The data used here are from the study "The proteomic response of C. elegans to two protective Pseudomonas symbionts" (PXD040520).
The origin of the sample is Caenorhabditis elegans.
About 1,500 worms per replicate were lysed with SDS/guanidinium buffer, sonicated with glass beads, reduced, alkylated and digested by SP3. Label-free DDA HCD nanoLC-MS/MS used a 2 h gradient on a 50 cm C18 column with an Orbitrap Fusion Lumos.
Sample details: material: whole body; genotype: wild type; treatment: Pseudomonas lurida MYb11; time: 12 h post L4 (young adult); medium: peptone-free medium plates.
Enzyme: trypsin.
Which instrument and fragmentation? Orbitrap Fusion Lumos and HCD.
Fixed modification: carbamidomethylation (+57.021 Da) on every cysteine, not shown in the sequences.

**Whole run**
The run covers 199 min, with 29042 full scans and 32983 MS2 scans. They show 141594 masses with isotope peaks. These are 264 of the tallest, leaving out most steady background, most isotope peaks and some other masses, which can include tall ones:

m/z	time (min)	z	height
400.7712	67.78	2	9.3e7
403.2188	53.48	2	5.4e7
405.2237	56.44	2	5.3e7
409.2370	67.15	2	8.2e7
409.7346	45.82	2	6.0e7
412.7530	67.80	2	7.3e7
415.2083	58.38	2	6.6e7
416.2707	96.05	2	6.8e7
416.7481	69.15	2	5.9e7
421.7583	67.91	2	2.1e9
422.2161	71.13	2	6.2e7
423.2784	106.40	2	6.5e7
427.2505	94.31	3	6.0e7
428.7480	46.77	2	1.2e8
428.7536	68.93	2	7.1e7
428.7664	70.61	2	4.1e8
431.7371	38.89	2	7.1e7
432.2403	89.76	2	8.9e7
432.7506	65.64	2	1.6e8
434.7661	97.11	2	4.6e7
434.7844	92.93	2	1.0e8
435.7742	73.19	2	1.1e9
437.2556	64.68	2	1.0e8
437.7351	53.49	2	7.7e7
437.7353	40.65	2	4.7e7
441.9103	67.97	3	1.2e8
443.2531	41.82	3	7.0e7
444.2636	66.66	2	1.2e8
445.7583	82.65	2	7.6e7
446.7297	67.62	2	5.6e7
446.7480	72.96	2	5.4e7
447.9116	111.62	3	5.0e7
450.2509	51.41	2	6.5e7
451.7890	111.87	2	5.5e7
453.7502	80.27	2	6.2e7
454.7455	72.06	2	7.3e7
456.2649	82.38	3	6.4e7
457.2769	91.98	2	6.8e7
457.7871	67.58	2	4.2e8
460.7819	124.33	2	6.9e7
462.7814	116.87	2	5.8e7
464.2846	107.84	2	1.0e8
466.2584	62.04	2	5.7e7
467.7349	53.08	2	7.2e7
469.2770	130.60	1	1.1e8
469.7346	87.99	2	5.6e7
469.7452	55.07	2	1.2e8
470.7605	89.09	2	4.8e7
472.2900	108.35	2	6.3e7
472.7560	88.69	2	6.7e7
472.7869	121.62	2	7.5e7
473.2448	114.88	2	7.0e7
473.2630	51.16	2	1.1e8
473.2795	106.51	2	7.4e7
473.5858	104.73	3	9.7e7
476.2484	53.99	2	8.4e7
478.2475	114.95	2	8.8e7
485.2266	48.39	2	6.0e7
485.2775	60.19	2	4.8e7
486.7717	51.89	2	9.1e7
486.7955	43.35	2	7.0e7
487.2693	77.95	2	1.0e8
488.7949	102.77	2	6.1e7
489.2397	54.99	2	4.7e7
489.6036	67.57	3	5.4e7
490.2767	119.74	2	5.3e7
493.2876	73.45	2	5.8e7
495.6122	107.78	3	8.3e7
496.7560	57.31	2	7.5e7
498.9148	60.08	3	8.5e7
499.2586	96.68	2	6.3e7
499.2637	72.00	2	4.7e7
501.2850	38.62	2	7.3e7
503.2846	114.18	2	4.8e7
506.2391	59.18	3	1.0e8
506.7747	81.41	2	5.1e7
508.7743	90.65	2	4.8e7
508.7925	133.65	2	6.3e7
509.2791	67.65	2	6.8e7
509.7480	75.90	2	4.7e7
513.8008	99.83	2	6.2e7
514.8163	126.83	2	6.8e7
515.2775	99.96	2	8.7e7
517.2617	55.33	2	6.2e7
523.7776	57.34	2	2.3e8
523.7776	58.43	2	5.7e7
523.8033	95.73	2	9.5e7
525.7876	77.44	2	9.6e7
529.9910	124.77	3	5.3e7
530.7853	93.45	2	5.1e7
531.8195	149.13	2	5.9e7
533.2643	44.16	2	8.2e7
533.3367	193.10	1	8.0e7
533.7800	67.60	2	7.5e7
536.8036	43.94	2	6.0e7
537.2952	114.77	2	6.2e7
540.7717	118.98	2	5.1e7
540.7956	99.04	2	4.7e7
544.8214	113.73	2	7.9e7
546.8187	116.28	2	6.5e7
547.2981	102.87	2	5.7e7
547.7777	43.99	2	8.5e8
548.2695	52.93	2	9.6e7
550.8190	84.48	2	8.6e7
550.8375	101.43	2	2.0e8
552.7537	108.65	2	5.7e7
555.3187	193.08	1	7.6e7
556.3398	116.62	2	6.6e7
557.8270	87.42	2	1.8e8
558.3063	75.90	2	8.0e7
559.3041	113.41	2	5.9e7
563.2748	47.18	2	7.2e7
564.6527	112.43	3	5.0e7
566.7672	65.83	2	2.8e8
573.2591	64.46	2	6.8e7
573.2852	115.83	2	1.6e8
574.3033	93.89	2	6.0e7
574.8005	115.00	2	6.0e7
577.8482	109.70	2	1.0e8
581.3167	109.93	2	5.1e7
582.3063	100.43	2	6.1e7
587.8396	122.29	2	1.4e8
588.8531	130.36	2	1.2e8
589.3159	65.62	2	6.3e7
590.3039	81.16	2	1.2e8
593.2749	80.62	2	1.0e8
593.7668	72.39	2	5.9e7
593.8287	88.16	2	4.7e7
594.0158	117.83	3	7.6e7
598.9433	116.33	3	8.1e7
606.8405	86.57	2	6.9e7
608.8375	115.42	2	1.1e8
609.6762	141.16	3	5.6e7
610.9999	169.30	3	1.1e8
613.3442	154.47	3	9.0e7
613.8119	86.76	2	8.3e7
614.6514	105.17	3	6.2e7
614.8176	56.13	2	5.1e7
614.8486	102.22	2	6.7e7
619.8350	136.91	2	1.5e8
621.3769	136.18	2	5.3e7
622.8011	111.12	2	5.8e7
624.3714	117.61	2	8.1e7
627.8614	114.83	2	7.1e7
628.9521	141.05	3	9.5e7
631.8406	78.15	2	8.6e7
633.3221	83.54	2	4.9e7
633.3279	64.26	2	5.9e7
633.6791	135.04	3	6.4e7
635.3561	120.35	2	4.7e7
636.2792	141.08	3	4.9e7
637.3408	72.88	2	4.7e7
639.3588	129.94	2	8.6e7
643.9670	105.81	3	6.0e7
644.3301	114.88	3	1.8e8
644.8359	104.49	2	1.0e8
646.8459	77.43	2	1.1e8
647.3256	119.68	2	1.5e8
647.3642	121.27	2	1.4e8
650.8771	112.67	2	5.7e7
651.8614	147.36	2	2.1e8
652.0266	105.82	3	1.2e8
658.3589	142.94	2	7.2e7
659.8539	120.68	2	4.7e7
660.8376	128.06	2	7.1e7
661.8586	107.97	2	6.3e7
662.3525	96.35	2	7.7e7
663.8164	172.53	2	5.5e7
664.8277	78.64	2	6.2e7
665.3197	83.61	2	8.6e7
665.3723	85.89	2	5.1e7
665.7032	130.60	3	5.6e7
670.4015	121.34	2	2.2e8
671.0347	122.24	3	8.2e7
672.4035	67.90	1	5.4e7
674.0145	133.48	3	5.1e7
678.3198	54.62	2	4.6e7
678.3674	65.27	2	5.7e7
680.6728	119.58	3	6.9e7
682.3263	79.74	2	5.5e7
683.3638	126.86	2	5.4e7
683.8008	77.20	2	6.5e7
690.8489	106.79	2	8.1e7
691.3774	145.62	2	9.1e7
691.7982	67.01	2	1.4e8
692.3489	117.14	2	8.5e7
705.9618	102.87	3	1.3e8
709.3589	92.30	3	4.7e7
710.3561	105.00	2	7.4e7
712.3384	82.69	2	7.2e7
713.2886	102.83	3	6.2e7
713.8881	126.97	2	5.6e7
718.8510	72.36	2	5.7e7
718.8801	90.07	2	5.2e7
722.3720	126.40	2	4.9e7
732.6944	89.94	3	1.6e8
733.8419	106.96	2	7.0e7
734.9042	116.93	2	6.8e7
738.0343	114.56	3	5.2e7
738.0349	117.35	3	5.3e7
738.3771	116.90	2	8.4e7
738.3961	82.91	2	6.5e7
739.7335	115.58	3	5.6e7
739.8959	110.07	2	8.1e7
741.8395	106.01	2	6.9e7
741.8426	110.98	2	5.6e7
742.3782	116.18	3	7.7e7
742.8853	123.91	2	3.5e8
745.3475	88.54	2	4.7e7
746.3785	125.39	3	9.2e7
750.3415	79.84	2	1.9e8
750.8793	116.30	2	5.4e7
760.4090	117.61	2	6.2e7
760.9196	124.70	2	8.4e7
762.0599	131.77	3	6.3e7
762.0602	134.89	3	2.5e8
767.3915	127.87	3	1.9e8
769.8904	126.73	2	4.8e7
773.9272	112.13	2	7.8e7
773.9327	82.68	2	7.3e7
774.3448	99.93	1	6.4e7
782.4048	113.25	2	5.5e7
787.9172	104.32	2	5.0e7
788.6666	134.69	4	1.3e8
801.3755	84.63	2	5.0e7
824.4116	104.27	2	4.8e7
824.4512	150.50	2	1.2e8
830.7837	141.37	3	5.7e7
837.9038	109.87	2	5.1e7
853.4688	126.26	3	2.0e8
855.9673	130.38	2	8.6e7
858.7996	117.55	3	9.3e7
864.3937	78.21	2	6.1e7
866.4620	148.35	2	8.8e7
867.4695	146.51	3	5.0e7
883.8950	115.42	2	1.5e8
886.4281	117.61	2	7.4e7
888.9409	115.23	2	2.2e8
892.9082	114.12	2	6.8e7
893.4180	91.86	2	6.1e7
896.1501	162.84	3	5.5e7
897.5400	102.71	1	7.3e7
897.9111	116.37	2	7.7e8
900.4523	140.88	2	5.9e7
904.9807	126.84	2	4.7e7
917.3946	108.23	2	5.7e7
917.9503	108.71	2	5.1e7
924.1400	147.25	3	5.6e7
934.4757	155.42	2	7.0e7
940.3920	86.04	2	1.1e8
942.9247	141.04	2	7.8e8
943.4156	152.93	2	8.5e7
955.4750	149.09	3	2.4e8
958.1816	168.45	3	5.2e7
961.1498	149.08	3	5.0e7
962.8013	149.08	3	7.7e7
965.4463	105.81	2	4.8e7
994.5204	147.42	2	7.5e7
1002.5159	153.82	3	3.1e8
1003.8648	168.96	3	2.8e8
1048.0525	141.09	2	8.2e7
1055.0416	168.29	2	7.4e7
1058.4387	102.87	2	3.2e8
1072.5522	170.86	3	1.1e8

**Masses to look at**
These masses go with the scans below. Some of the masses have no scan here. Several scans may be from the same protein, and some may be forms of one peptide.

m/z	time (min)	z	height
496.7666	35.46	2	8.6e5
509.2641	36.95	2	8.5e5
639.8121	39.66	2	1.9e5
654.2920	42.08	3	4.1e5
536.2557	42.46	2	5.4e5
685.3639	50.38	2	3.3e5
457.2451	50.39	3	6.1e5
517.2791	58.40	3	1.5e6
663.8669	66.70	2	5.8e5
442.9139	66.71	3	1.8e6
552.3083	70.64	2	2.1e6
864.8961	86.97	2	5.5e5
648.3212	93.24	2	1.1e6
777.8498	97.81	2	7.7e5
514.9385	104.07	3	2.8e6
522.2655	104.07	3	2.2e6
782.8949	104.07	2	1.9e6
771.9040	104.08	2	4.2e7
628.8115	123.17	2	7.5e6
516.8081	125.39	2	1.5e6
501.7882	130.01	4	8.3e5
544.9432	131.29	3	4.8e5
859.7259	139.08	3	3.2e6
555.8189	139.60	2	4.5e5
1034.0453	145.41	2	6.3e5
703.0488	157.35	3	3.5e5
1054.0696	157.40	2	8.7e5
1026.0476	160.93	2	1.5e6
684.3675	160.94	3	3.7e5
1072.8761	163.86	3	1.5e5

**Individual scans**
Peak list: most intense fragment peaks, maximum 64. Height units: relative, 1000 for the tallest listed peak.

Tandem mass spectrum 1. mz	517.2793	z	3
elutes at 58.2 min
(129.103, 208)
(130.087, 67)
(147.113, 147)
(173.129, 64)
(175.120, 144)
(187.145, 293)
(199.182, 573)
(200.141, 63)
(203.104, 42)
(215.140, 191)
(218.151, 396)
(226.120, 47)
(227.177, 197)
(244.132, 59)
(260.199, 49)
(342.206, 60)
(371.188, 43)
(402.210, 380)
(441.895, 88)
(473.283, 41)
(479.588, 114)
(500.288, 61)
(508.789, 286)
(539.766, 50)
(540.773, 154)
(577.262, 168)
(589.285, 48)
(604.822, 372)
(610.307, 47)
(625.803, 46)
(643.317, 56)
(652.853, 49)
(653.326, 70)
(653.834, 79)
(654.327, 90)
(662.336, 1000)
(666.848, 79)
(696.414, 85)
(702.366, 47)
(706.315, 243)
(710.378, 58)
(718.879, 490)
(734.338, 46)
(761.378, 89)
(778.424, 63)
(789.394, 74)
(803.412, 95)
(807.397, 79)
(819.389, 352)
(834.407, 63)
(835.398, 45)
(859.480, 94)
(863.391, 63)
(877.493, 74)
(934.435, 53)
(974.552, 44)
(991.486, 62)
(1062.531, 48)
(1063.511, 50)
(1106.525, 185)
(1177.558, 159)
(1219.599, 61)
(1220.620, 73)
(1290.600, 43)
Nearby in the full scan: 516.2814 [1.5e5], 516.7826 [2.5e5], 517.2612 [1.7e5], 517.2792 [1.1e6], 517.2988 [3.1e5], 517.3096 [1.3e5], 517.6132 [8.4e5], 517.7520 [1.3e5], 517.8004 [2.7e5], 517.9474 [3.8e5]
Peaks accounted for: 129.10 (y1-H2O+) | 130.09 (y1-NH3+) | 147.11 (y1+) | 199.18 (a2+) | 200.14 (y2-H2O+) | 218.15 (y2+) | 227.18 (b2+) | 244.13 (int(DK)) | 342.21 (b3+) | 441.90 (y11+++) | 479.59 (y12+++) | 540.77 (y9++) | 604.82 (y10++) | 653.33 (y11-H2O++) | 653.83 (y11-H2O++ M+1) | 662.34 (y11++) | 666.85 (b11++) | 702.37 (b12++) | 718.88 (y12++) | 761.38 (y7+) | 1062.53 (y9-H2O+) | 1063.51 (y9-NH3+)
Assignment: LLDKYRPESTEAK
Probability correct: 99%
Source protein: Large ribosomal subunit protein eL8 (rpl-7A, Q966C6)

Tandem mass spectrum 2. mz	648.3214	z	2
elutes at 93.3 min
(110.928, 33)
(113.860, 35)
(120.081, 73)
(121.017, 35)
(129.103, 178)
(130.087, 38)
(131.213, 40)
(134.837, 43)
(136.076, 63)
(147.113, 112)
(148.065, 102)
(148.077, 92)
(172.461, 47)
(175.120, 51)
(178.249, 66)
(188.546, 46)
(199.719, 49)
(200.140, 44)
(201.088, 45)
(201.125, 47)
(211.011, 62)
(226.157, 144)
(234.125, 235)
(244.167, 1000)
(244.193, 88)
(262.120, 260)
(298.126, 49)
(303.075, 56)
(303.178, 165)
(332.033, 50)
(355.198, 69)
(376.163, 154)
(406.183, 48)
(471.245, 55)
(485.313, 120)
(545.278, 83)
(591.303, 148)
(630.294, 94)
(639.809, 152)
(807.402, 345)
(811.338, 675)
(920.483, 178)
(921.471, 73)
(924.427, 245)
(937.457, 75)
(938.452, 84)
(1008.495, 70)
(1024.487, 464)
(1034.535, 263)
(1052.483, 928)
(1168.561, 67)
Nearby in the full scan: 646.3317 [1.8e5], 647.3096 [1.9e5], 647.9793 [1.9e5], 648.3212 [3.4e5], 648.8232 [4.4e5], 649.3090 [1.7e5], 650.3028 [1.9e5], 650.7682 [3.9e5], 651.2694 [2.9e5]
Peaks accounted for: 120.08 (immonium F) | 129.10 (y1-H2O+) | 130.09 (y1-NH3+) | 147.11 (y1+) | 226.16 (y2-H2O+) | 234.13 (a2+) | 244.17 (y2+) | 262.12 (b2+) | 355.20 (y3-NH3+) | 376.16 (b3+) | 485.31 (y4+) | 591.30 (y10++) | 639.81 (precursor-NH3++) | 807.40 (y7+) | 811.34 (b7+) | 920.48 (y8+) | 924.43 (b8+) | 1024.49 (a9+) | 1034.54 (y9+) | 1052.48 (b9+)
Assignment: NFNIGQDIQPK + a sodium ion in place of a proton (+21.982 Da) (site open)
Probability correct: 90%
Source protein: Large ribosomal subunit protein eL8 (rpl-7A, Q966C6)

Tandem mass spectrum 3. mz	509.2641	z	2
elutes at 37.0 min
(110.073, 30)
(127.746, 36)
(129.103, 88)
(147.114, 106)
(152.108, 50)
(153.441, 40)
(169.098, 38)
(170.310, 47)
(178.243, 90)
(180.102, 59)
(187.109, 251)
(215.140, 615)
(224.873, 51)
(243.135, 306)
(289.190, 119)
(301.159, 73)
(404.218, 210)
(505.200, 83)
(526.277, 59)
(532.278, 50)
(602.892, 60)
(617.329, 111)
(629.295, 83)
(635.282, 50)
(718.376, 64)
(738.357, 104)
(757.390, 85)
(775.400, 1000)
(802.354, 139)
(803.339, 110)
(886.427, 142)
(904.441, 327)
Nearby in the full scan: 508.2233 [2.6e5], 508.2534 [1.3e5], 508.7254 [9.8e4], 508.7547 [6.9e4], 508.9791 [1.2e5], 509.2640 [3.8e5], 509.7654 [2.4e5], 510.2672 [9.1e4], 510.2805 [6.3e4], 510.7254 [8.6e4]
Peaks accounted for: 129.10 (y1-H2O+) | 147.11 (y1+) | 215.14 (a2+) | 243.14 (b2+) | 289.19 (y3+) | 404.22 (y4+) | 617.33 (y6+) | 718.38 (y7+) | 757.39 (y8-H2O+) | 775.40 (y8+) | 886.43 (y9-H2O+) | 904.44 (y9+)
Assignment: LEGTNVDAAK
Probability correct: 99%
Source protein: Succinate--CoA ligase [GDP-forming] subunit beta, mitochondrial (sucg-1, P53589)

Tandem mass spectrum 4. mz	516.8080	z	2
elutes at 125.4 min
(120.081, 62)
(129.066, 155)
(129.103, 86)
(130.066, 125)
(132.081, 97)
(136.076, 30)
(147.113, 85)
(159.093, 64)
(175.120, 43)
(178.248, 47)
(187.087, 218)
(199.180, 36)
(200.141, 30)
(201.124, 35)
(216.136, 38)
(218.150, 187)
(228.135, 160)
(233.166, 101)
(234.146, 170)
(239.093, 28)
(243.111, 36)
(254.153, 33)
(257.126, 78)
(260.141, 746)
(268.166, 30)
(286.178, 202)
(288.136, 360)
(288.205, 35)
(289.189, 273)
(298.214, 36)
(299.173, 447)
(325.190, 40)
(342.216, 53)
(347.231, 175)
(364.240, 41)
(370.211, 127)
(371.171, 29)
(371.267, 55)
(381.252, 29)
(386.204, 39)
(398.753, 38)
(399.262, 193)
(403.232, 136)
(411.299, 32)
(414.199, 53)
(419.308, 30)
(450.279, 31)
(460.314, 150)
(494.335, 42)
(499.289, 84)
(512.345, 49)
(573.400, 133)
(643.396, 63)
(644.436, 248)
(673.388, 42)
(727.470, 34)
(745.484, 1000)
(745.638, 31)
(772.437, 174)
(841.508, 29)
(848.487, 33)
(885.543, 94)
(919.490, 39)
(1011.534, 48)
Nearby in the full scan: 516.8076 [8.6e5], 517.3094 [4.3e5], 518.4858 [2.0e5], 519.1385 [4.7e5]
Peaks accounted for: 129.10 (y1-H2O+) | 147.11 (y1+) | 159.09 (immonium W) | 201.12 (int(LS)) | 216.14 (y2-H2O+) | 234.15 (y2+) | 260.14 (a2+) | 268.17 (int(TAL-H2O)) | 286.18 (int(TAL)) | 288.14 (b2+) | 298.21 (int(ALL)) | 347.23 (y3+) | 364.24 (y7-H2O++) | 371.17 (b3-H2O+) | 399.26 (int(TALL)) | 411.30 (int(ALLL)) | 460.31 (y4+) | 573.40 (y5+) | 644.44 (y6+) | 727.47 (y7-H2O+) | 745.48 (y7+)
Assignment: TWTALLLSK
Probability correct: 99%
Source protein: Hypoxanthine phosphoribosyltransferase (hprt-1, Q9NF11)

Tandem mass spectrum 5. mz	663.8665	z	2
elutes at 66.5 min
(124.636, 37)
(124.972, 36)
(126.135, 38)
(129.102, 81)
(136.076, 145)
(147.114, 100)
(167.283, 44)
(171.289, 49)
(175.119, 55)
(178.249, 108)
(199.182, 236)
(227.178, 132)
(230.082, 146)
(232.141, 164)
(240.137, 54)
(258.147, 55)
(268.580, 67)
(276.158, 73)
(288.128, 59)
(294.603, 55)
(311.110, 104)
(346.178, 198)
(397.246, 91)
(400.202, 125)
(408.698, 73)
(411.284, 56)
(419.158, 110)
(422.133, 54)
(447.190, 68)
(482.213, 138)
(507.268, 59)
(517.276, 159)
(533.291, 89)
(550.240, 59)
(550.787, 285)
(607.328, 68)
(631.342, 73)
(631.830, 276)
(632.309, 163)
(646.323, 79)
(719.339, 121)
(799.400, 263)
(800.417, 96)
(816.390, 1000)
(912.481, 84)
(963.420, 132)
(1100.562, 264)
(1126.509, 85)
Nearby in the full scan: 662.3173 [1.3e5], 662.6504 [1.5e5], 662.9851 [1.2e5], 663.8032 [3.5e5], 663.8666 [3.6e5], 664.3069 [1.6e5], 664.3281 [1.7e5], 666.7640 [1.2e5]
Peaks accounted for: 129.10 (y1-H2O+) | 147.11 (y1+) | 199.18 (a2+) | 227.18 (b2+) | 258.15 (y2-H2O+) | 276.16 (y2+) | 397.25 (b4-H2O+) | 400.20 (y7++) | 507.27 (y9++) | 533.29 (y5+) | 550.79 (y10++) | 607.33 (y11++) | 799.40 (y7+) | 912.48 (y8+) | 1100.56 (y10+)
Assignment: LLSTLHETGVEK
Probability correct: 99%
Source protein: Hypoxanthine phosphoribosyltransferase (hprt-1, Q9NF11)

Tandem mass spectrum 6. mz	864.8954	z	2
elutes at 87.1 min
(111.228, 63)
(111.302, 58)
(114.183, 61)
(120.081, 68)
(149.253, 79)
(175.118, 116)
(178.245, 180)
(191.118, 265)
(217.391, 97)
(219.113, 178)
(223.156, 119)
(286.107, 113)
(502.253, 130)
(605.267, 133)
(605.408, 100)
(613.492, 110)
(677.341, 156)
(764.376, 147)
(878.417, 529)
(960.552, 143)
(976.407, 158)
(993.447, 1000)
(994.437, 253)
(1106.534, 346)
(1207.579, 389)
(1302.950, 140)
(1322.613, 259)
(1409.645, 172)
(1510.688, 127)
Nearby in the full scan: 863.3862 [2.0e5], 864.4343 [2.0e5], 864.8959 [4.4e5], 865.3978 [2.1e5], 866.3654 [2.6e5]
Peaks accounted for: 120.08 (immonium F) | 175.12 (y1+) | 191.12 (a2+) | 219.11 (b2+) | 502.25 (y4-NH3+) | 605.27 (b6-H2O+) | 677.34 (y6+) | 764.38 (y7+) | 878.42 (y8+) | 976.41 (y9-NH3+) | 993.45 (y9+) | 1106.53 (y10+) | 1207.58 (y11+) | 1322.61 (y12+) | 1409.65 (y13+) | 1510.69 (y14+)
Assignment: AFTSDTIDNSGTCAIR
Probability correct: 99%
Source protein: C6 domain-containing protein (CELE_R07B1.13, B5U8L3)

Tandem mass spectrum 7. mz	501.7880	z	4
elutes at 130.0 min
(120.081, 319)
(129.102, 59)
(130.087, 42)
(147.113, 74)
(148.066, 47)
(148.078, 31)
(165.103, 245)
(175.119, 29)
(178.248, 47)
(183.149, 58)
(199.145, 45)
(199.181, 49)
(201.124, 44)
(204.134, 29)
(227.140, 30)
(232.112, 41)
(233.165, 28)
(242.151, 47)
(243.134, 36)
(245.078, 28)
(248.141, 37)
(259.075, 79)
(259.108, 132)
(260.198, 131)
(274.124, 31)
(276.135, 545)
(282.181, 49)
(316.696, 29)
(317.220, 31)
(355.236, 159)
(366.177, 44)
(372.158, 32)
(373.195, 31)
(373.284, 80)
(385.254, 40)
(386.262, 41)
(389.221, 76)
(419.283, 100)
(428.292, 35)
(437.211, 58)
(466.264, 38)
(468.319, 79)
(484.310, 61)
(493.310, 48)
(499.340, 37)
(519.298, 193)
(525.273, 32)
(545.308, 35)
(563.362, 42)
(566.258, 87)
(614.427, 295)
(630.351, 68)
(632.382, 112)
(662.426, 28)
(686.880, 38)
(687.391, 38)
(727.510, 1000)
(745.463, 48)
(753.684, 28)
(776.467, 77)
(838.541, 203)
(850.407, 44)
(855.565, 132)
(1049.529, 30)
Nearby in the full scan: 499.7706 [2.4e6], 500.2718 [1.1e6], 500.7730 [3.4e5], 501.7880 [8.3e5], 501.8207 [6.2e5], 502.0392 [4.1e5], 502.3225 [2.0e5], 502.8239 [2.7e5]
Peaks accounted for: 129.10 (y1-H2O+) | 130.09 (y1-NH3+) | 147.11 (y1+) | 201.12 (a2+) | 260.20 (y2+) | 316.70 (y5++) | 366.18 (b3+) | 437.21 (b4+) | 519.30 (y4+) | 566.26 (b5+) | 630.35 (b12++) | 632.38 (y5+) | 686.88 (b13++) | 745.46 (y6+) | 850.41 (b8+)
Assignment: DIHAEIGNKPIALLCVLK
Probability correct: 99%
Source protein: Hypoxanthine phosphoribosyltransferase (hprt-1, Q9NF11)
Another precursor seems to contribute: FQIIQILK (2+), giving 276.14 (b2+) | 373.28 (y3+) | 389.22 (b3+) | 614.43 (y5+) | 727.51 (y6+) | 855.57 (y7+)

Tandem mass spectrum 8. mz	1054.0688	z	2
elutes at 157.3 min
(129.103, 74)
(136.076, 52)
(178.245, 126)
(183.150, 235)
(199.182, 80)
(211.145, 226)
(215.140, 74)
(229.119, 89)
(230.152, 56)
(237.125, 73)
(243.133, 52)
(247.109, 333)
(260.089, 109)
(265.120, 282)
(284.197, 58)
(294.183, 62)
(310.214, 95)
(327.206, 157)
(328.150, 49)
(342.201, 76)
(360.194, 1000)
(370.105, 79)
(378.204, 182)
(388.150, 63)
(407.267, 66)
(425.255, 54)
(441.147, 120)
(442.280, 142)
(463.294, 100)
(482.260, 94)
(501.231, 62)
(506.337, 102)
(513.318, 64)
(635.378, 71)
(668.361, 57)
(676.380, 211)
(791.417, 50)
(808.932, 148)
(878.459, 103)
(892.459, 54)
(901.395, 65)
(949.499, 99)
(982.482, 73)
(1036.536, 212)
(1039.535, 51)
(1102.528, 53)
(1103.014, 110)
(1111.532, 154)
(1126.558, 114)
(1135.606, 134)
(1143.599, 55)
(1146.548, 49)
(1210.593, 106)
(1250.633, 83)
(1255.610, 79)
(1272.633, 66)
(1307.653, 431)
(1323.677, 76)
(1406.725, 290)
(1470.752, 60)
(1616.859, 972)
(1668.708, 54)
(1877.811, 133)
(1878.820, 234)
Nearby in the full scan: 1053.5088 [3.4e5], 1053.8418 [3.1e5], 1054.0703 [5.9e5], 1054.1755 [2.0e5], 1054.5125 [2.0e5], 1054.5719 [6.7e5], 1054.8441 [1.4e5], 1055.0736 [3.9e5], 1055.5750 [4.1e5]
Peaks accounted for: 129.10 (y1-H2O+) | 136.08 (immonium Y) | 183.15 (int(IP-CO)) | 211.15 (int(IP)) | 215.14 (int(TI)) | 229.12 (int(EV)) | 237.13 (a2+) | 247.11 (b2-H2O+) | 265.12 (b2+) | 294.18 (y2+) | 310.21 (int(PIV)) | 342.20 (int(EVL)) | 360.19 (b3-H2O+) | 378.20 (b3+) | 407.27 (y3+) | 482.26 (int(PIVGD)) | 506.34 (y4+) | 635.38 (y5+) | 808.93 (y15++) | 878.46 (y7+) | 949.50 (y8+) | 1036.54 (y9+) | 1135.61 (y10+) | 1250.63 (y11+) | 1307.65 (y12+) | 1406.73 (y13+) | 1616.86 (y15+)
Assignment: YTIIPIVGDVSANEEVLFK
Probability correct: 99%
Source protein: L-xylulose reductase (dhs-21, Q21929)

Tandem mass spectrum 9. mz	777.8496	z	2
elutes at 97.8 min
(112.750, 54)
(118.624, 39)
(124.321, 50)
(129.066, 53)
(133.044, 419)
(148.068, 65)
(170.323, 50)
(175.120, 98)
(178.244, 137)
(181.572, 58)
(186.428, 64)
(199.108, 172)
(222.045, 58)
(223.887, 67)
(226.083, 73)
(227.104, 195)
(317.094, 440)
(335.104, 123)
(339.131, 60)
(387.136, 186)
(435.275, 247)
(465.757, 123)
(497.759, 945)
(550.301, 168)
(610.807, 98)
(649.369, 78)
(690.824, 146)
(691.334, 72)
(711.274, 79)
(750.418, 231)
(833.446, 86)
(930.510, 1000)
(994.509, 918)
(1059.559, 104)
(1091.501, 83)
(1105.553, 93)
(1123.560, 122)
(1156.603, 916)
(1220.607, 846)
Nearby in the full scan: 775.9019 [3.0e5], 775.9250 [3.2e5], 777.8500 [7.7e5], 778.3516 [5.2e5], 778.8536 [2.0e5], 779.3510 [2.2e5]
Peaks accounted for: 133.04 (immonium C(cam)) | 175.12 (y1+) | 199.11 (int(PE-CO)) | 227.10 (int(PE)) | 317.09 (b3-H2O+) | 335.10 (b3+) | 387.14 (int(CPE)) | 435.28 (y3+) | 465.76 (y8-CH4SO++) | 497.76 (y8++) | 550.30 (y4+) | 610.81 (y10++) | 649.37 (y5+) | 690.82 (y11++) | 750.42 (y6+) | 930.51 (y8-CH4SO+) | 994.51 (y8+) | 1059.56 (y9-CH4SO+) | 1123.56 (y9+) | 1156.60 (y10-CH4SO+) | 1220.61 (y10+)
Assignment: SSCPEPM[+15.9949]TVDFIR
Probability correct: 99%
Source protein: Hypoxanthine phosphoribosyltransferase (hprt-1, Q9NF11)

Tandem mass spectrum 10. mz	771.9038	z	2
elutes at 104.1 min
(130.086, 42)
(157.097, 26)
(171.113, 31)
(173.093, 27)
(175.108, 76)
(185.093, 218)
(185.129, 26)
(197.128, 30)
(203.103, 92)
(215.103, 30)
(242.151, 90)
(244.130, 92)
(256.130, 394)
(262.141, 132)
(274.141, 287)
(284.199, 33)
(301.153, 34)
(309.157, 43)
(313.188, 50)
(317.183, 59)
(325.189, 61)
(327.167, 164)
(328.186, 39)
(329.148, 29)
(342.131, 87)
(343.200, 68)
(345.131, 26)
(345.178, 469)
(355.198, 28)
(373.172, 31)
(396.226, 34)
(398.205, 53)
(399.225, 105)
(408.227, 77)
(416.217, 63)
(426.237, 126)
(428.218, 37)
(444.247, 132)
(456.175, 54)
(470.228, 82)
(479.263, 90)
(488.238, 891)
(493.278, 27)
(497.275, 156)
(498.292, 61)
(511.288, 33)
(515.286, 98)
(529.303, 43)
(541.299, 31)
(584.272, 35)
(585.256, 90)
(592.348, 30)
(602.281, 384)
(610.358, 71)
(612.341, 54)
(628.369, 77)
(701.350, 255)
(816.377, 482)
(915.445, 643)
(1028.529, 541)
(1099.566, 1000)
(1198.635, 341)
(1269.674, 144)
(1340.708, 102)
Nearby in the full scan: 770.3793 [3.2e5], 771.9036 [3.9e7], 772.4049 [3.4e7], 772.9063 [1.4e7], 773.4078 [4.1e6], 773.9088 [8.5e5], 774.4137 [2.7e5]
Peaks accounted for: 130.09 (y1-NH3+) | 171.11 (int(AV)) | 173.09 (int(TA)) | 175.11 (a2+) | 185.09 (b2-H2O+) | 185.13 (int(AL)) | 203.10 (b2+) | 215.10 (int(VD)) | 242.15 (int(AAV)) | 244.13 (y2-H2O+) | 256.13 (b3-H2O+) | 262.14 (y2+) | 274.14 (b3+) | 284.20 (int(VAL)) | 313.19 (int(AAVA)) | 317.18 (a4+) | 327.17 (b4-H2O+) | 328.19 (int(LVD)) | 329.15 (int(DVN)) | 342.13 (int(PED)) | 343.20 (int(TAAV)) | 345.18 (b4+) | 373.17 (y3-H2O+) | 399.23 (int(ALVD)) | 426.24 (b5-H2O+) | 428.22 (int(VDVN)) | 444.25 (b5+) | 456.18 (int(NPED)) | 470.23 (y4-H2O+) | 488.24 (y4+) | 497.28 (b6-H2O+) | 515.29 (b6+) | 584.27 (y5-H2O+) | 585.26 (y5-NH3+) | 602.28 (y5+) | 610.36 (b7-H2O+) | 628.37 (b7+) | 701.35 (y6+) | 816.38 (y7+) | 915.45 (y8+) | 1028.53 (y9+) | 1099.57 (y10+) | 1198.64 (y11+) | 1269.67 (y12+) | 1340.71 (y13+)
Assignment: TTAAVALVDVNPEDK
Probability correct: 99%
Source protein: Large ribosomal subunit protein eL8 (rpl-7A, Q966C6)

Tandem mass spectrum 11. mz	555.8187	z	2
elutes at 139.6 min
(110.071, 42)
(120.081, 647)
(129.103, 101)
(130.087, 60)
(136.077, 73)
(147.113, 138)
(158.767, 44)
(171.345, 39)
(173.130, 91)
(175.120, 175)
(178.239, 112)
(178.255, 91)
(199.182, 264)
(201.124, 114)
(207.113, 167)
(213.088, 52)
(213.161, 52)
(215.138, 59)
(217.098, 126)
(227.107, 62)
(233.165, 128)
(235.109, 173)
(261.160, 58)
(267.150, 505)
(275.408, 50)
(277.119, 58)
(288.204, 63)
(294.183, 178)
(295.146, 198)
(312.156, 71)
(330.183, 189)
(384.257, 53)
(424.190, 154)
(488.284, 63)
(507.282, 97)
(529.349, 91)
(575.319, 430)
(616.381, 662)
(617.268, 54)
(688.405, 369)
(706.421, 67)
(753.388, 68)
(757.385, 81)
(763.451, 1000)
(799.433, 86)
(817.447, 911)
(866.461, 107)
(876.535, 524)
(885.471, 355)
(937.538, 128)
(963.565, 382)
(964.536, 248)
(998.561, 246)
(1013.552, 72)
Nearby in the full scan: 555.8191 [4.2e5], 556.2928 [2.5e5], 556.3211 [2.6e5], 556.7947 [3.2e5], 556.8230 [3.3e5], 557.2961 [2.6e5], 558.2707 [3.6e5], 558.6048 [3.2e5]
Peaks accounted for: 120.08 (immonium F) | 173.13 (int(SL-CO)) | 175.12 (y1+) | 201.12 (int(SL)) | 207.11 (a2+) | 217.10 (b2-H2O+) | 233.17 (int(LF-CO)) | 235.11 (b2+) | 261.16 (int(LF)) | 288.20 (y2+) | 330.18 (b3-H2O+) | 529.35 (y4+) | 616.38 (y5+) | 763.45 (y6+) | 876.54 (y7+) | 963.57 (y8+)
Assignment: FSLFSQIIR
Probability correct: 99%
Source protein: Small ribosomal subunit protein uS10 domain-containing protein (mrpl-48, O44159)

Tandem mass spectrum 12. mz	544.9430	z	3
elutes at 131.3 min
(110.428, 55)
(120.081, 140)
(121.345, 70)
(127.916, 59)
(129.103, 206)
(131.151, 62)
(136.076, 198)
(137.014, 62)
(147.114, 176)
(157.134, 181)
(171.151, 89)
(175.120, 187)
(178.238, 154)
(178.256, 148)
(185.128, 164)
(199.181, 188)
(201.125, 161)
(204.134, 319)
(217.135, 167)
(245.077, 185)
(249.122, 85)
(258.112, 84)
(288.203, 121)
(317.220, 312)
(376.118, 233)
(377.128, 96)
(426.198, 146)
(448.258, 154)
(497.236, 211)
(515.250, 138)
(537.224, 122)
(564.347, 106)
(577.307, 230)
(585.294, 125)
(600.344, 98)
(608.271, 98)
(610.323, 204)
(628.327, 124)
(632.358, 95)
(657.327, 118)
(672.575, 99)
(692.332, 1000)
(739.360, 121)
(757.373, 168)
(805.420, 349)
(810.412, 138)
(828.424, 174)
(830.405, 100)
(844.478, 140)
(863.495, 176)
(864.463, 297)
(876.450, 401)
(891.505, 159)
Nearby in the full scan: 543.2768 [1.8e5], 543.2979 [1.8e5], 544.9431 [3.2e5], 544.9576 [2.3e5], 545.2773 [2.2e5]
Peaks accounted for: 129.10 (y1-H2O+) | 147.11 (y1+) | 157.13 (int(AL-CO)) | 185.13 (int(AL)) | 204.13 (y2+) | 245.08 (int(DE)) | 249.12 (b5-H2O++) | 258.11 (int(DAA)) | 317.22 (y3+) | 376.12 (int(DEM)) | 426.20 (b4-H2O+) | 448.26 (y4+) | 497.24 (b5-H2O+) | 515.25 (b5+) | 577.31 (y5+) | 610.32 (b6-H2O+) | 628.33 (b6+) | 692.33 (y6+) | 739.36 (b7-H2O+) | 757.37 (b7+) | 805.42 (y7+) | 810.41 (b8-H2O+) | 828.42 (b8+) | 876.45 (y8+)
Assignment: EKDAALEAIDEMIGK
Probability correct: 99%
Source protein: Succinate--CoA ligase [GDP-forming] subunit beta, mitochondrial (sucg-1, P53589)

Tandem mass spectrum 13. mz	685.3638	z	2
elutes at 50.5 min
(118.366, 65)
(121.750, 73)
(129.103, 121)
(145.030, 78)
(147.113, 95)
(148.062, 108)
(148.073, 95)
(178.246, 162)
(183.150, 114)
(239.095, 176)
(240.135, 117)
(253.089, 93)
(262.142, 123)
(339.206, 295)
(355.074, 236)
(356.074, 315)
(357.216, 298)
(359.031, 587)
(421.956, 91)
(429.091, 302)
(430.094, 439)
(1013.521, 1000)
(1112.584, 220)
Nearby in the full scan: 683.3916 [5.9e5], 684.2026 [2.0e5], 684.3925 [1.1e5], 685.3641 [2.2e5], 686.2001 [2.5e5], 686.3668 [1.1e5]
Peaks accounted for: 129.10 (y1-H2O+) | 147.11 (y1+) | 240.14 (b2-H2O+) | 262.14 (y2+) | 339.21 (b3-H2O+) | 357.22 (b3+) | 1013.52 (y9+) | 1112.58 (y10+)
Assignment: KEVPETPVVEDK
Probability correct: 90%
Source protein: AT hook Transcription Factor family (attf-2, O17406)

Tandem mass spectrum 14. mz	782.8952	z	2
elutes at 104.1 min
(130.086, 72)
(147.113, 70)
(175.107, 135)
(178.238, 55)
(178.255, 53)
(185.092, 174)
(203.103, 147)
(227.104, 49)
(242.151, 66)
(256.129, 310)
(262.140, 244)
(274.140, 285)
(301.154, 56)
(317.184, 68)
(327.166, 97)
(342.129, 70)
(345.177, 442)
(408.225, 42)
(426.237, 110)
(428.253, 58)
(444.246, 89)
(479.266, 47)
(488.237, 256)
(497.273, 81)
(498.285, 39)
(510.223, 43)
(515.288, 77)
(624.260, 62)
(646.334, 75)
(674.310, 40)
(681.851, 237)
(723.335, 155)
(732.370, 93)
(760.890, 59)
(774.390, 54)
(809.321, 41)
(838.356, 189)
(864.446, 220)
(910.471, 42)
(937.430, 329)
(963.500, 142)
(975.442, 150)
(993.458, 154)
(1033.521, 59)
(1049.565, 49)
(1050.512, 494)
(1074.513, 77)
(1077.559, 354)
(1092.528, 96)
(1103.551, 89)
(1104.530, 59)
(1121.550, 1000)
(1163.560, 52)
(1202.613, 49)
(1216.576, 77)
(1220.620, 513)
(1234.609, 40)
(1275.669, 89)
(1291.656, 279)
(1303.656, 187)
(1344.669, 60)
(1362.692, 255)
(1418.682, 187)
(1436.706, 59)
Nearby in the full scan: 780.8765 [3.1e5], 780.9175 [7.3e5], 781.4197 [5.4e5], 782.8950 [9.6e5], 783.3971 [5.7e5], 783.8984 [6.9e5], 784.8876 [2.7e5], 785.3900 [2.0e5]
Against scan 10, this peptide measures about 21.98 Da heavier. Shared peaks include scan 10's b2+, b3+, b4+, b5+, b6+, y2+ and y4+. Shifted by that mass: scan 10's y7+ to 838.36, y8+ to 937.43, y9+ to 1050.51, y10+ to 1121.55, y11+ to 1220.62.
Peaks accounted for: 130.09 (y1-NH3+) | 147.11 (y1+) | 175.11 (a2+) | 185.09 (b2-H2O+) | 203.10 (b2+) | 227.10 (int(PE)) | 242.15 (int(AAV)) | 256.13 (b3-H2O+) | 262.14 (y2+) | 274.14 (b3+) | 317.18 (a4+) | 327.17 (b4-H2O+) | 342.13 (int(PED)) | 345.18 (b4+) | 426.24 (b5-H2O+) | 444.25 (b5+) | 488.24 (y4+) | 497.27 (b6-H2O+) | 515.29 (b6+) | 646.33 (y12++) | 681.85 (y13++) | 732.37 (y14++) | 774.39 (precursor-NH3++) | 838.36 (y7+) | 864.45 (b9+) | 937.43 (y8+) | 1049.57 (a11+) | 1050.51 (y9+) | 1077.56 (b11+) | 1103.55 (y10-H2O+) | 1104.53 (y10-NH3+) | 1121.55 (y10+) | 1202.61 (y11-H2O+) | 1220.62 (y11+) | 1291.66 (y12+) | 1303.66 (b13+) | 1344.67 (y13-H2O+) | 1362.69 (y13+) | 1418.68 (b14+)
Assignment: TTAAVALVDVNPEDK with a sodium ion in place of a proton (+21.982 Da); the site is not settled
Probability correct: 90%
Source protein: Large ribosomal subunit protein eL8 (rpl-7A, Q966C6)

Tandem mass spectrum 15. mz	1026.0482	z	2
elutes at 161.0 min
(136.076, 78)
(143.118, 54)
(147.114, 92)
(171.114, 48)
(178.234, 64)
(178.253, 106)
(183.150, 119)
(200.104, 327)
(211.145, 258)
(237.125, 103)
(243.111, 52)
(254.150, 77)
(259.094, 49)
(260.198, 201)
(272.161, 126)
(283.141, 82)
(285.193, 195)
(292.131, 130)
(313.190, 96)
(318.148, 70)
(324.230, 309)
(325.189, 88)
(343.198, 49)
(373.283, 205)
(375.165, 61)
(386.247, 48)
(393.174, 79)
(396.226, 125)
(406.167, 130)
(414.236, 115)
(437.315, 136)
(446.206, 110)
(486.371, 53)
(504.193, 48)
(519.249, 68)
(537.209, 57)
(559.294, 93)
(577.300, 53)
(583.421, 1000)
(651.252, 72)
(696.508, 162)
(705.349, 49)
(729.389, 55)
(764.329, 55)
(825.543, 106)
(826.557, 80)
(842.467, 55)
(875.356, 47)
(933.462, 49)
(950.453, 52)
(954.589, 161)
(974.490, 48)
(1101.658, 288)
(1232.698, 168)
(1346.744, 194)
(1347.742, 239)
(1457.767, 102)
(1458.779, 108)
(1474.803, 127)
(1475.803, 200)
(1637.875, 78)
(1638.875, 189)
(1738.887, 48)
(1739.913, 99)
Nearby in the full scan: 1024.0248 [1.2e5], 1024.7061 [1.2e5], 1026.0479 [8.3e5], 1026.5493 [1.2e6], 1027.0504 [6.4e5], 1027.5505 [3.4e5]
Peaks accounted for: 136.08 (immonium Y) | 143.12 (int(GL-CO)) | 147.11 (y1+) | 171.11 (int(GL)) | 183.15 (int(LP-CO)) | 200.10 (b3+) | 211.15 (int(LP)) | 243.11 (int(QN)) | 254.15 (int(GLT-H2O)) | 259.09 (int(EE)) | 260.20 (y2+) | 272.16 (int(GLT)) | 285.19 (a4+) | 292.13 (int(YQ)) | 313.19 (b4+) | 324.23 (int(LPI)) | 343.20 (int(AGLT)) | 373.28 (y3+) | 396.23 (b5-H2O+) | 414.24 (b5+) | 437.32 (int(LPII)) | 486.37 (y4+) | 519.25 (int(FEEL)) | 559.29 (b6-H2O+) | 577.30 (b6+) | 583.42 (y5+) | 696.51 (y6+) | 729.39 (y12-NH3++) | 825.54 (y7+) | 950.45 (b9+) | 954.59 (y8+) | 1101.66 (y9+) | 1232.70 (y10+) | 1346.74 (y11+) | 1347.74 (y11+ M+1) | 1457.77 (y12-NH3+) | 1458.78 (y12-NH3+ M+1) | 1474.80 (y12+) | 1475.80 (y12+ M+1) | 1637.88 (y13+)
Assignment: AAGLTYQNMFEELPIIIK
Probability correct: 99%
Source protein: Eukaryotic translation initiation factor 3 subunit H (eif-3.H, O01974)

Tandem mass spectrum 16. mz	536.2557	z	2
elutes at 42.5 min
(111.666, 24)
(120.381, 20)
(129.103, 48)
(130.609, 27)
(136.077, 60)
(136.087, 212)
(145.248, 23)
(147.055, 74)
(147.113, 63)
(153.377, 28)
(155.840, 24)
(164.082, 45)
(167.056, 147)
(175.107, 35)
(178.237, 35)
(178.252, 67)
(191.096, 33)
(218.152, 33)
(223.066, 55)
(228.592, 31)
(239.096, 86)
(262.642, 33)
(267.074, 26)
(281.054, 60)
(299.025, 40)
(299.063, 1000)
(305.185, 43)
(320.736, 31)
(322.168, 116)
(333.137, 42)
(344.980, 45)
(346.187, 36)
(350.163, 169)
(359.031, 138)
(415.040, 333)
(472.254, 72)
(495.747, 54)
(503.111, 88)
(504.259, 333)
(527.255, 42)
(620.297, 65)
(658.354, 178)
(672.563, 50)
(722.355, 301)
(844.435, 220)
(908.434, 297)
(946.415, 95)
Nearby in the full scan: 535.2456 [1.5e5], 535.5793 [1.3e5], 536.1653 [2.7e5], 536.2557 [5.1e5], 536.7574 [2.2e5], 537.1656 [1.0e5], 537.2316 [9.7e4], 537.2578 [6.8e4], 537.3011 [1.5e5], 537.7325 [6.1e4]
Peaks accounted for: 129.10 (y1-H2O+) | 136.09 (a1+) | 147.11 (y1+) | 164.08 (b1+) | 218.15 (y2+) | 305.19 (y3+) | 322.17 (a2+) | 350.16 (b2+) | 504.26 (precursor-CH4SO++) | 527.26 (precursor-H2O++) | 620.30 (b6+) | 658.35 (y8-CH4SO+) | 722.36 (y8+) | 844.44 (y9-CH4SO+) | 908.43 (y9+)
Assignment: [+26.0157]-HWGGGVM[+15.9949]SAK
Probability correct: 80%
Source protein: Large ribosomal subunit protein eL8 (rpl-7A, Q966C6), if the peptide is right

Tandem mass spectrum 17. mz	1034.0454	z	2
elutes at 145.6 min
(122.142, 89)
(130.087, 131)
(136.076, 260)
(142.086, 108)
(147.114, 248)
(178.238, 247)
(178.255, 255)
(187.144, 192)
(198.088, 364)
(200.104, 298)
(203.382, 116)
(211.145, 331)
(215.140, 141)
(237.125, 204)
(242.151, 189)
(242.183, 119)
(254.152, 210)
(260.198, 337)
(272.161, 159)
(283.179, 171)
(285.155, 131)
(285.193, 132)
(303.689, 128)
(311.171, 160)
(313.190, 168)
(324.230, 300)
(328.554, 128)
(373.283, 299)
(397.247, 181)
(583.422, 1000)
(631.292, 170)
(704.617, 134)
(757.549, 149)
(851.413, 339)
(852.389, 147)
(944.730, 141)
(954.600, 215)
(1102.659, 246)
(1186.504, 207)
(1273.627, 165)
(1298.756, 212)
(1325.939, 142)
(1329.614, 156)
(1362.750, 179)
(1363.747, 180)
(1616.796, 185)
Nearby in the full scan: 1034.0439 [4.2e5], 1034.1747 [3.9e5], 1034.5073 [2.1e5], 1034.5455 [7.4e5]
Relative to scan 15, this peptide measures about 15.99 Da heavier. Recurring here: that scan's b3+, b4+, y1+, y2+, y3+, y5+ and y8+. Shifted by that mass: that scan's y11+ to 1362.75.
Peaks accounted for: 130.09 (y1-NH3+) | 136.08 (immonium Y) | 147.11 (y1+) | 200.10 (b3+) | 242.15 (int(AGL)) | 254.15 (int(GLT-H2O)) | 260.20 (y2+) | 272.16 (int(GLT)) | 285.19 (a4+) | 313.19 (b4+) | 324.23 (int(LPI)) | 373.28 (y3+) | 583.42 (y5+) | 954.60 (y8+) | 1362.75 (y11+) | 1363.75 (y11+ M+1)
Assignment: AAGLTYQNM[+15.9949]FEELPIIIK
Probability correct: 90%
Source protein: Eukaryotic translation initiation factor 3 subunit H (eif-3.H, O01974)

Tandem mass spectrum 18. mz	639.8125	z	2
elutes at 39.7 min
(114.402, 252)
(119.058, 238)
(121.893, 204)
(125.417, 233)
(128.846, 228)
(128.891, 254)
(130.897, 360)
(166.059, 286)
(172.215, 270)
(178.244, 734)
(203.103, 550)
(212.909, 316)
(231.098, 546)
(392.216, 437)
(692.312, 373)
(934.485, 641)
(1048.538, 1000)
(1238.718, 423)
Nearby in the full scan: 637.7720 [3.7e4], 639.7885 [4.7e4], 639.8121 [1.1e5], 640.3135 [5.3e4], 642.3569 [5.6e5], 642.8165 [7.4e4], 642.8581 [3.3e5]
Peaks accounted for: 203.10 (a2+) | 231.10 (b2+) | 392.22 (y4+) | 934.49 (y9+) | 1048.54 (y10+)
Assignment: TENSDLQVSSAK
Probability correct: 90%
Source protein: Glycosyl hydrolase family 63 C-terminal domain-containing protein (CELE_R03E9.2, Q21662)

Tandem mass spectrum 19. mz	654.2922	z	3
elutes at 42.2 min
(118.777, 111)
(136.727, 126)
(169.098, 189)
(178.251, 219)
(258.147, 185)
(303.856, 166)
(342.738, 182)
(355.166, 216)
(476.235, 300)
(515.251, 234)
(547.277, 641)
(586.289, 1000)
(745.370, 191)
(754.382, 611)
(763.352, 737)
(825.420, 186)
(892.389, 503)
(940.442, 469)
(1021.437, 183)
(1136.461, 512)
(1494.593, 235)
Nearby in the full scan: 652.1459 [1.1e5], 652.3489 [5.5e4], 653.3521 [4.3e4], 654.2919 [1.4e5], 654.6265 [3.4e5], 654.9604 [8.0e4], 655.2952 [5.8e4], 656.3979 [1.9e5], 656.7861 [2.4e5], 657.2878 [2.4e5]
Peaks accounted for: 169.10 (int(AP)) | 258.15 (y2-H2O+) | 355.17 (int(PAAD)) | 476.24 (y4+) | 515.25 (b5+) | 547.28 (y5+) | 586.29 (b6+) | 754.38 (b8+) | 763.35 (y7+) | 825.42 (b9+) | 892.39 (y8+) | 940.44 (b10+) | 1021.44 (y9+) | 1136.46 (y10+)
Assignment: KDAAEAPAADEESEAAEEK
Probability correct: 99%
Source protein: AT hook Transcription Factor family (attf-2, O17406)

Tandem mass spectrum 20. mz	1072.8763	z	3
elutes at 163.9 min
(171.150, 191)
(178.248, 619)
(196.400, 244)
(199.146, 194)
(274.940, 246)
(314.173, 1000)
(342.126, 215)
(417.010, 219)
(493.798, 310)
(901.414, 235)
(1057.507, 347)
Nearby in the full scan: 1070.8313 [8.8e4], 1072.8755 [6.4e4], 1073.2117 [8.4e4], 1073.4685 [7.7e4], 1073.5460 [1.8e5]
Peaks accounted for: 171.15 (a2+) | 199.15 (b2+) | 314.17 (b3+) | 901.41 (b8+) | 1057.51 (y9+)
Assignment: VVDVPEDFVAFEIPDKFIVGYGLDYNQK
Probability correct: 60%
Source protein: Hypoxanthine phosphoribosyltransferase (hprt-1, Q9NF11), if the peptide is right

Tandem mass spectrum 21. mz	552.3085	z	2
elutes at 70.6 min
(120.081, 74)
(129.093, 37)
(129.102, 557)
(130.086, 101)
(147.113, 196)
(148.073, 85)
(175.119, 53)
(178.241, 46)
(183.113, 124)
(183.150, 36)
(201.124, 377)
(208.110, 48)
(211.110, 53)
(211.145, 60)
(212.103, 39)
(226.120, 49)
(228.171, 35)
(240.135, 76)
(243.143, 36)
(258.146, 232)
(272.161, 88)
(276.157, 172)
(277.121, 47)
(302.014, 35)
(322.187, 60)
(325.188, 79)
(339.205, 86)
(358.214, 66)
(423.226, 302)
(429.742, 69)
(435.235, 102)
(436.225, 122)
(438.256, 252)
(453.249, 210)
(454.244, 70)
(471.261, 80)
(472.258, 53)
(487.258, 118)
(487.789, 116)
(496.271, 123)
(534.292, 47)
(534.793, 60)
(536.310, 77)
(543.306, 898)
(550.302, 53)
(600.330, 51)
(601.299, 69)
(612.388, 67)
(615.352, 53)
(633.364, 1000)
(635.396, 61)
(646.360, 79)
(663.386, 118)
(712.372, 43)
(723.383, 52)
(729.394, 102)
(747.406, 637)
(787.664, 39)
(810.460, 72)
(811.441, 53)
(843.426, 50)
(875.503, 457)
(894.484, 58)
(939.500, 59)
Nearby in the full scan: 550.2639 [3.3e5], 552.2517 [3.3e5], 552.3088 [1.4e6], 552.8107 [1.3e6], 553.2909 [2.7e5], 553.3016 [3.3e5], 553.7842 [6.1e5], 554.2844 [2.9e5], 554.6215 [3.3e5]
Peaks accounted for: 120.08 (immonium F) | 129.10 (y1-H2O+) | 130.09 (y1-NH3+) | 147.11 (y1+) | 183.15 (int(PL-CO)) | 201.12 (a2+) | 211.11 (b2-H2O+) | 211.15 (int(PL)) | 212.10 (int(NP)) | 228.17 (int(VK)) | 258.15 (y2-H2O+) | 276.16 (y2+) | 277.12 (int(FE)) | 325.19 (int(NPL)) | 339.21 (b3-H2O+) | 358.21 (int(PLF)) | 423.23 (y3+) | 429.74 (y7-NH3++) | 438.26 (y7++) | 453.25 (b4-H2O+) | 471.26 (b4+) | 472.26 (int(NPLF)) | 487.26 (int(PLFE)) | 487.79 (y8++) | 536.31 (y4+) | 543.31 (precursor-H2O++) | 550.30 (b5-H2O+) | 615.35 (y5-H2O+) | 633.36 (y5+) | 663.39 (b6-H2O+) | 729.39 (y6-H2O+) | 747.41 (y6+) | 810.46 (b7-H2O+) | 811.44 (b7-NH3+) | 875.50 (y7+) | 939.50 (b8-H2O+)
Assignment: EVKNPLFEK
Probability correct: 99%
Source protein: Large ribosomal subunit protein eL8 (rpl-7A, Q966C6)

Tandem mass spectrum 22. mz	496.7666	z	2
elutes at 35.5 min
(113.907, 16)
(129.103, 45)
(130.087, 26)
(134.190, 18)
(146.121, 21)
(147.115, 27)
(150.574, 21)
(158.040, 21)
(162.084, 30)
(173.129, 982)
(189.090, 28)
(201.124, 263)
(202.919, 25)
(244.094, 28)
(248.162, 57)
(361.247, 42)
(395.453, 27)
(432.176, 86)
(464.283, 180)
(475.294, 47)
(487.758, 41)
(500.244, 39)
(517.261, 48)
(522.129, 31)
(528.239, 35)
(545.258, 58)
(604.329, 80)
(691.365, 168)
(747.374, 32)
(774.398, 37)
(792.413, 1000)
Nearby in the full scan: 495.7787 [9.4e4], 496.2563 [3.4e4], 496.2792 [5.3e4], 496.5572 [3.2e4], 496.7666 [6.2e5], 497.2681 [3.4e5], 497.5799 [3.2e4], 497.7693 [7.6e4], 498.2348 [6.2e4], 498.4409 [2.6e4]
Peaks accounted for: 129.10 (y1-H2O+) | 130.09 (y1-NH3+) | 147.12 (y1+) | 173.13 (a2+) | 189.09 (int(TS)) | 201.12 (b2+) | 244.09 (int(EN)) | 248.16 (y2+) | 361.25 (y3+) | 432.18 (int(TSEN)) | 475.29 (y4+) | 487.76 (precursor-H2O++) | 500.24 (b5-H2O+) | 604.33 (y5+) | 691.37 (y6+) | 774.40 (y7-H2O+) | 792.41 (y7+)
Assignment: TVTSENITK
Probability correct: 99%
Source protein: Eukaryotic translation initiation factor 3 subunit H (eif-3.H, O01974)

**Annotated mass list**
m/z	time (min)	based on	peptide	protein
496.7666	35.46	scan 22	TVTSENITK	eif-3.H
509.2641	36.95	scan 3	LEGTNVDAAK	sucg-1
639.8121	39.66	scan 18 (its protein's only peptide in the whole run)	TENSDLQVSSAK	Glycosyl hydrolase family 63 C-terminal domain-containing protein (Q21662) (rests on one peptide)
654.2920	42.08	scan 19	KDAAEAPAADEESEAAEEK	attf-2
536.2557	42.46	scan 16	[+26.0157]-HWGGGVM[+15.9949]SAK (uncertain)	rpl-7A, if the peptide is right
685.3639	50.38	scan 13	KEVPETPVVEDK	attf-2
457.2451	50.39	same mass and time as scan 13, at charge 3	KEVPETPVVEDK	attf-2
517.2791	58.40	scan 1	LLDKYRPESTEAK	rpl-7A
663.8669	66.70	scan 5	LLSTLHETGVEK	hprt-1
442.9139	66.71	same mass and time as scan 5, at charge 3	LLSTLHETGVEK	hprt-1
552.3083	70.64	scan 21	EVKNPLFEK	rpl-7A
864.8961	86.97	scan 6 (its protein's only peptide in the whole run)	AFTSDTIDNSGTCAIR	C6 domain-containing protein (B5U8L3) (rests on one peptide)
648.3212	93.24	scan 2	NFNIGQDIQPK plus a sodium ion in place of a proton (+21.982 Da), site not determined	rpl-7A
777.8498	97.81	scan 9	SSCPEPM[+15.9949]TVDFIR	hprt-1
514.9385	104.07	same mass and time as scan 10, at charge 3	TTAAVALVDVNPEDK	rpl-7A
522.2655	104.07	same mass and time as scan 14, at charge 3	TTAAVALVDVNPEDK and a sodium ion in place of a proton (+21.982 Da), position not fixed by the fragments	rpl-7A
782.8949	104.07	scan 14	TTAAVALVDVNPEDK with a sodium ion in place of a proton (+21.982 Da); the site is not settled	rpl-7A
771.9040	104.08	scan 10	TTAAVALVDVNPEDK	rpl-7A
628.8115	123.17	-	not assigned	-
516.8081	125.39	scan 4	TWTALLLSK	hprt-1
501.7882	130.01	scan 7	DIHAEIGNKPIALLCVLK	hprt-1
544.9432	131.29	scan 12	EKDAALEAIDEMIGK	sucg-1
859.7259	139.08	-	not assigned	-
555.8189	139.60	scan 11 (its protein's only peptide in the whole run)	FSLFSQIIR	mrpl-48 (rests on one peptide)
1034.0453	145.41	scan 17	AAGLTYQNM[+15.9949]FEELPIIIK	eif-3.H
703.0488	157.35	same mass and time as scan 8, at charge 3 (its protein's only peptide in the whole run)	YTIIPIVGDVSANEEVLFK	dhs-21 (rests on one peptide)
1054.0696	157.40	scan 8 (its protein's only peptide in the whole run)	YTIIPIVGDVSANEEVLFK	dhs-21 (rests on one peptide)
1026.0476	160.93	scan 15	AAGLTYQNMFEELPIIIK	eif-3.H
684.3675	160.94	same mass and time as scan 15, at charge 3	AAGLTYQNMFEELPIIIK	eif-3.H
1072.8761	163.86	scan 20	VVDVPEDFVAFEIPDKFIVGYGLDYNQK (uncertain)	hprt-1, if the peptide is right

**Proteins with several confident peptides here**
- Scans 1, 2, 10, 14 and 21: 4 peptides of Large ribosomal subunit protein eL8 (rpl-7A, Q966C6). These scans cover residues 27-35, 39-49, 99-111 and 199-213 of its 265 residues. Scan 16 may belong here too.
- Scans 3 and 12: 2 peptides of Succinate--CoA ligase [GDP-forming] subunit beta, mitochondrial (sucg-1, P53589). These scans cover residues 93-107 and 377-386 of its 415 residues.
- Scans 4, 5, 7 and 9: 4 peptides of Hypoxanthine phosphoribosyltransferase (hprt-1, Q9NF11). These scans cover residues 49-66, 84-96 and 141-161 of its 214 residues. Scan 20 may belong here too.
- Scans 13 and 19: 2 peptides of AT hook Transcription Factor family (attf-2, O17406). These scans cover residues 158-169 and 192-210 of its 415 residues.
- Scans 15, 17 and 22: 2 peptides of Eukaryotic translation initiation factor 3 subunit H (eif-3.H, O01974). These scans cover residues 182-199 and 330-338 of its 365 residues.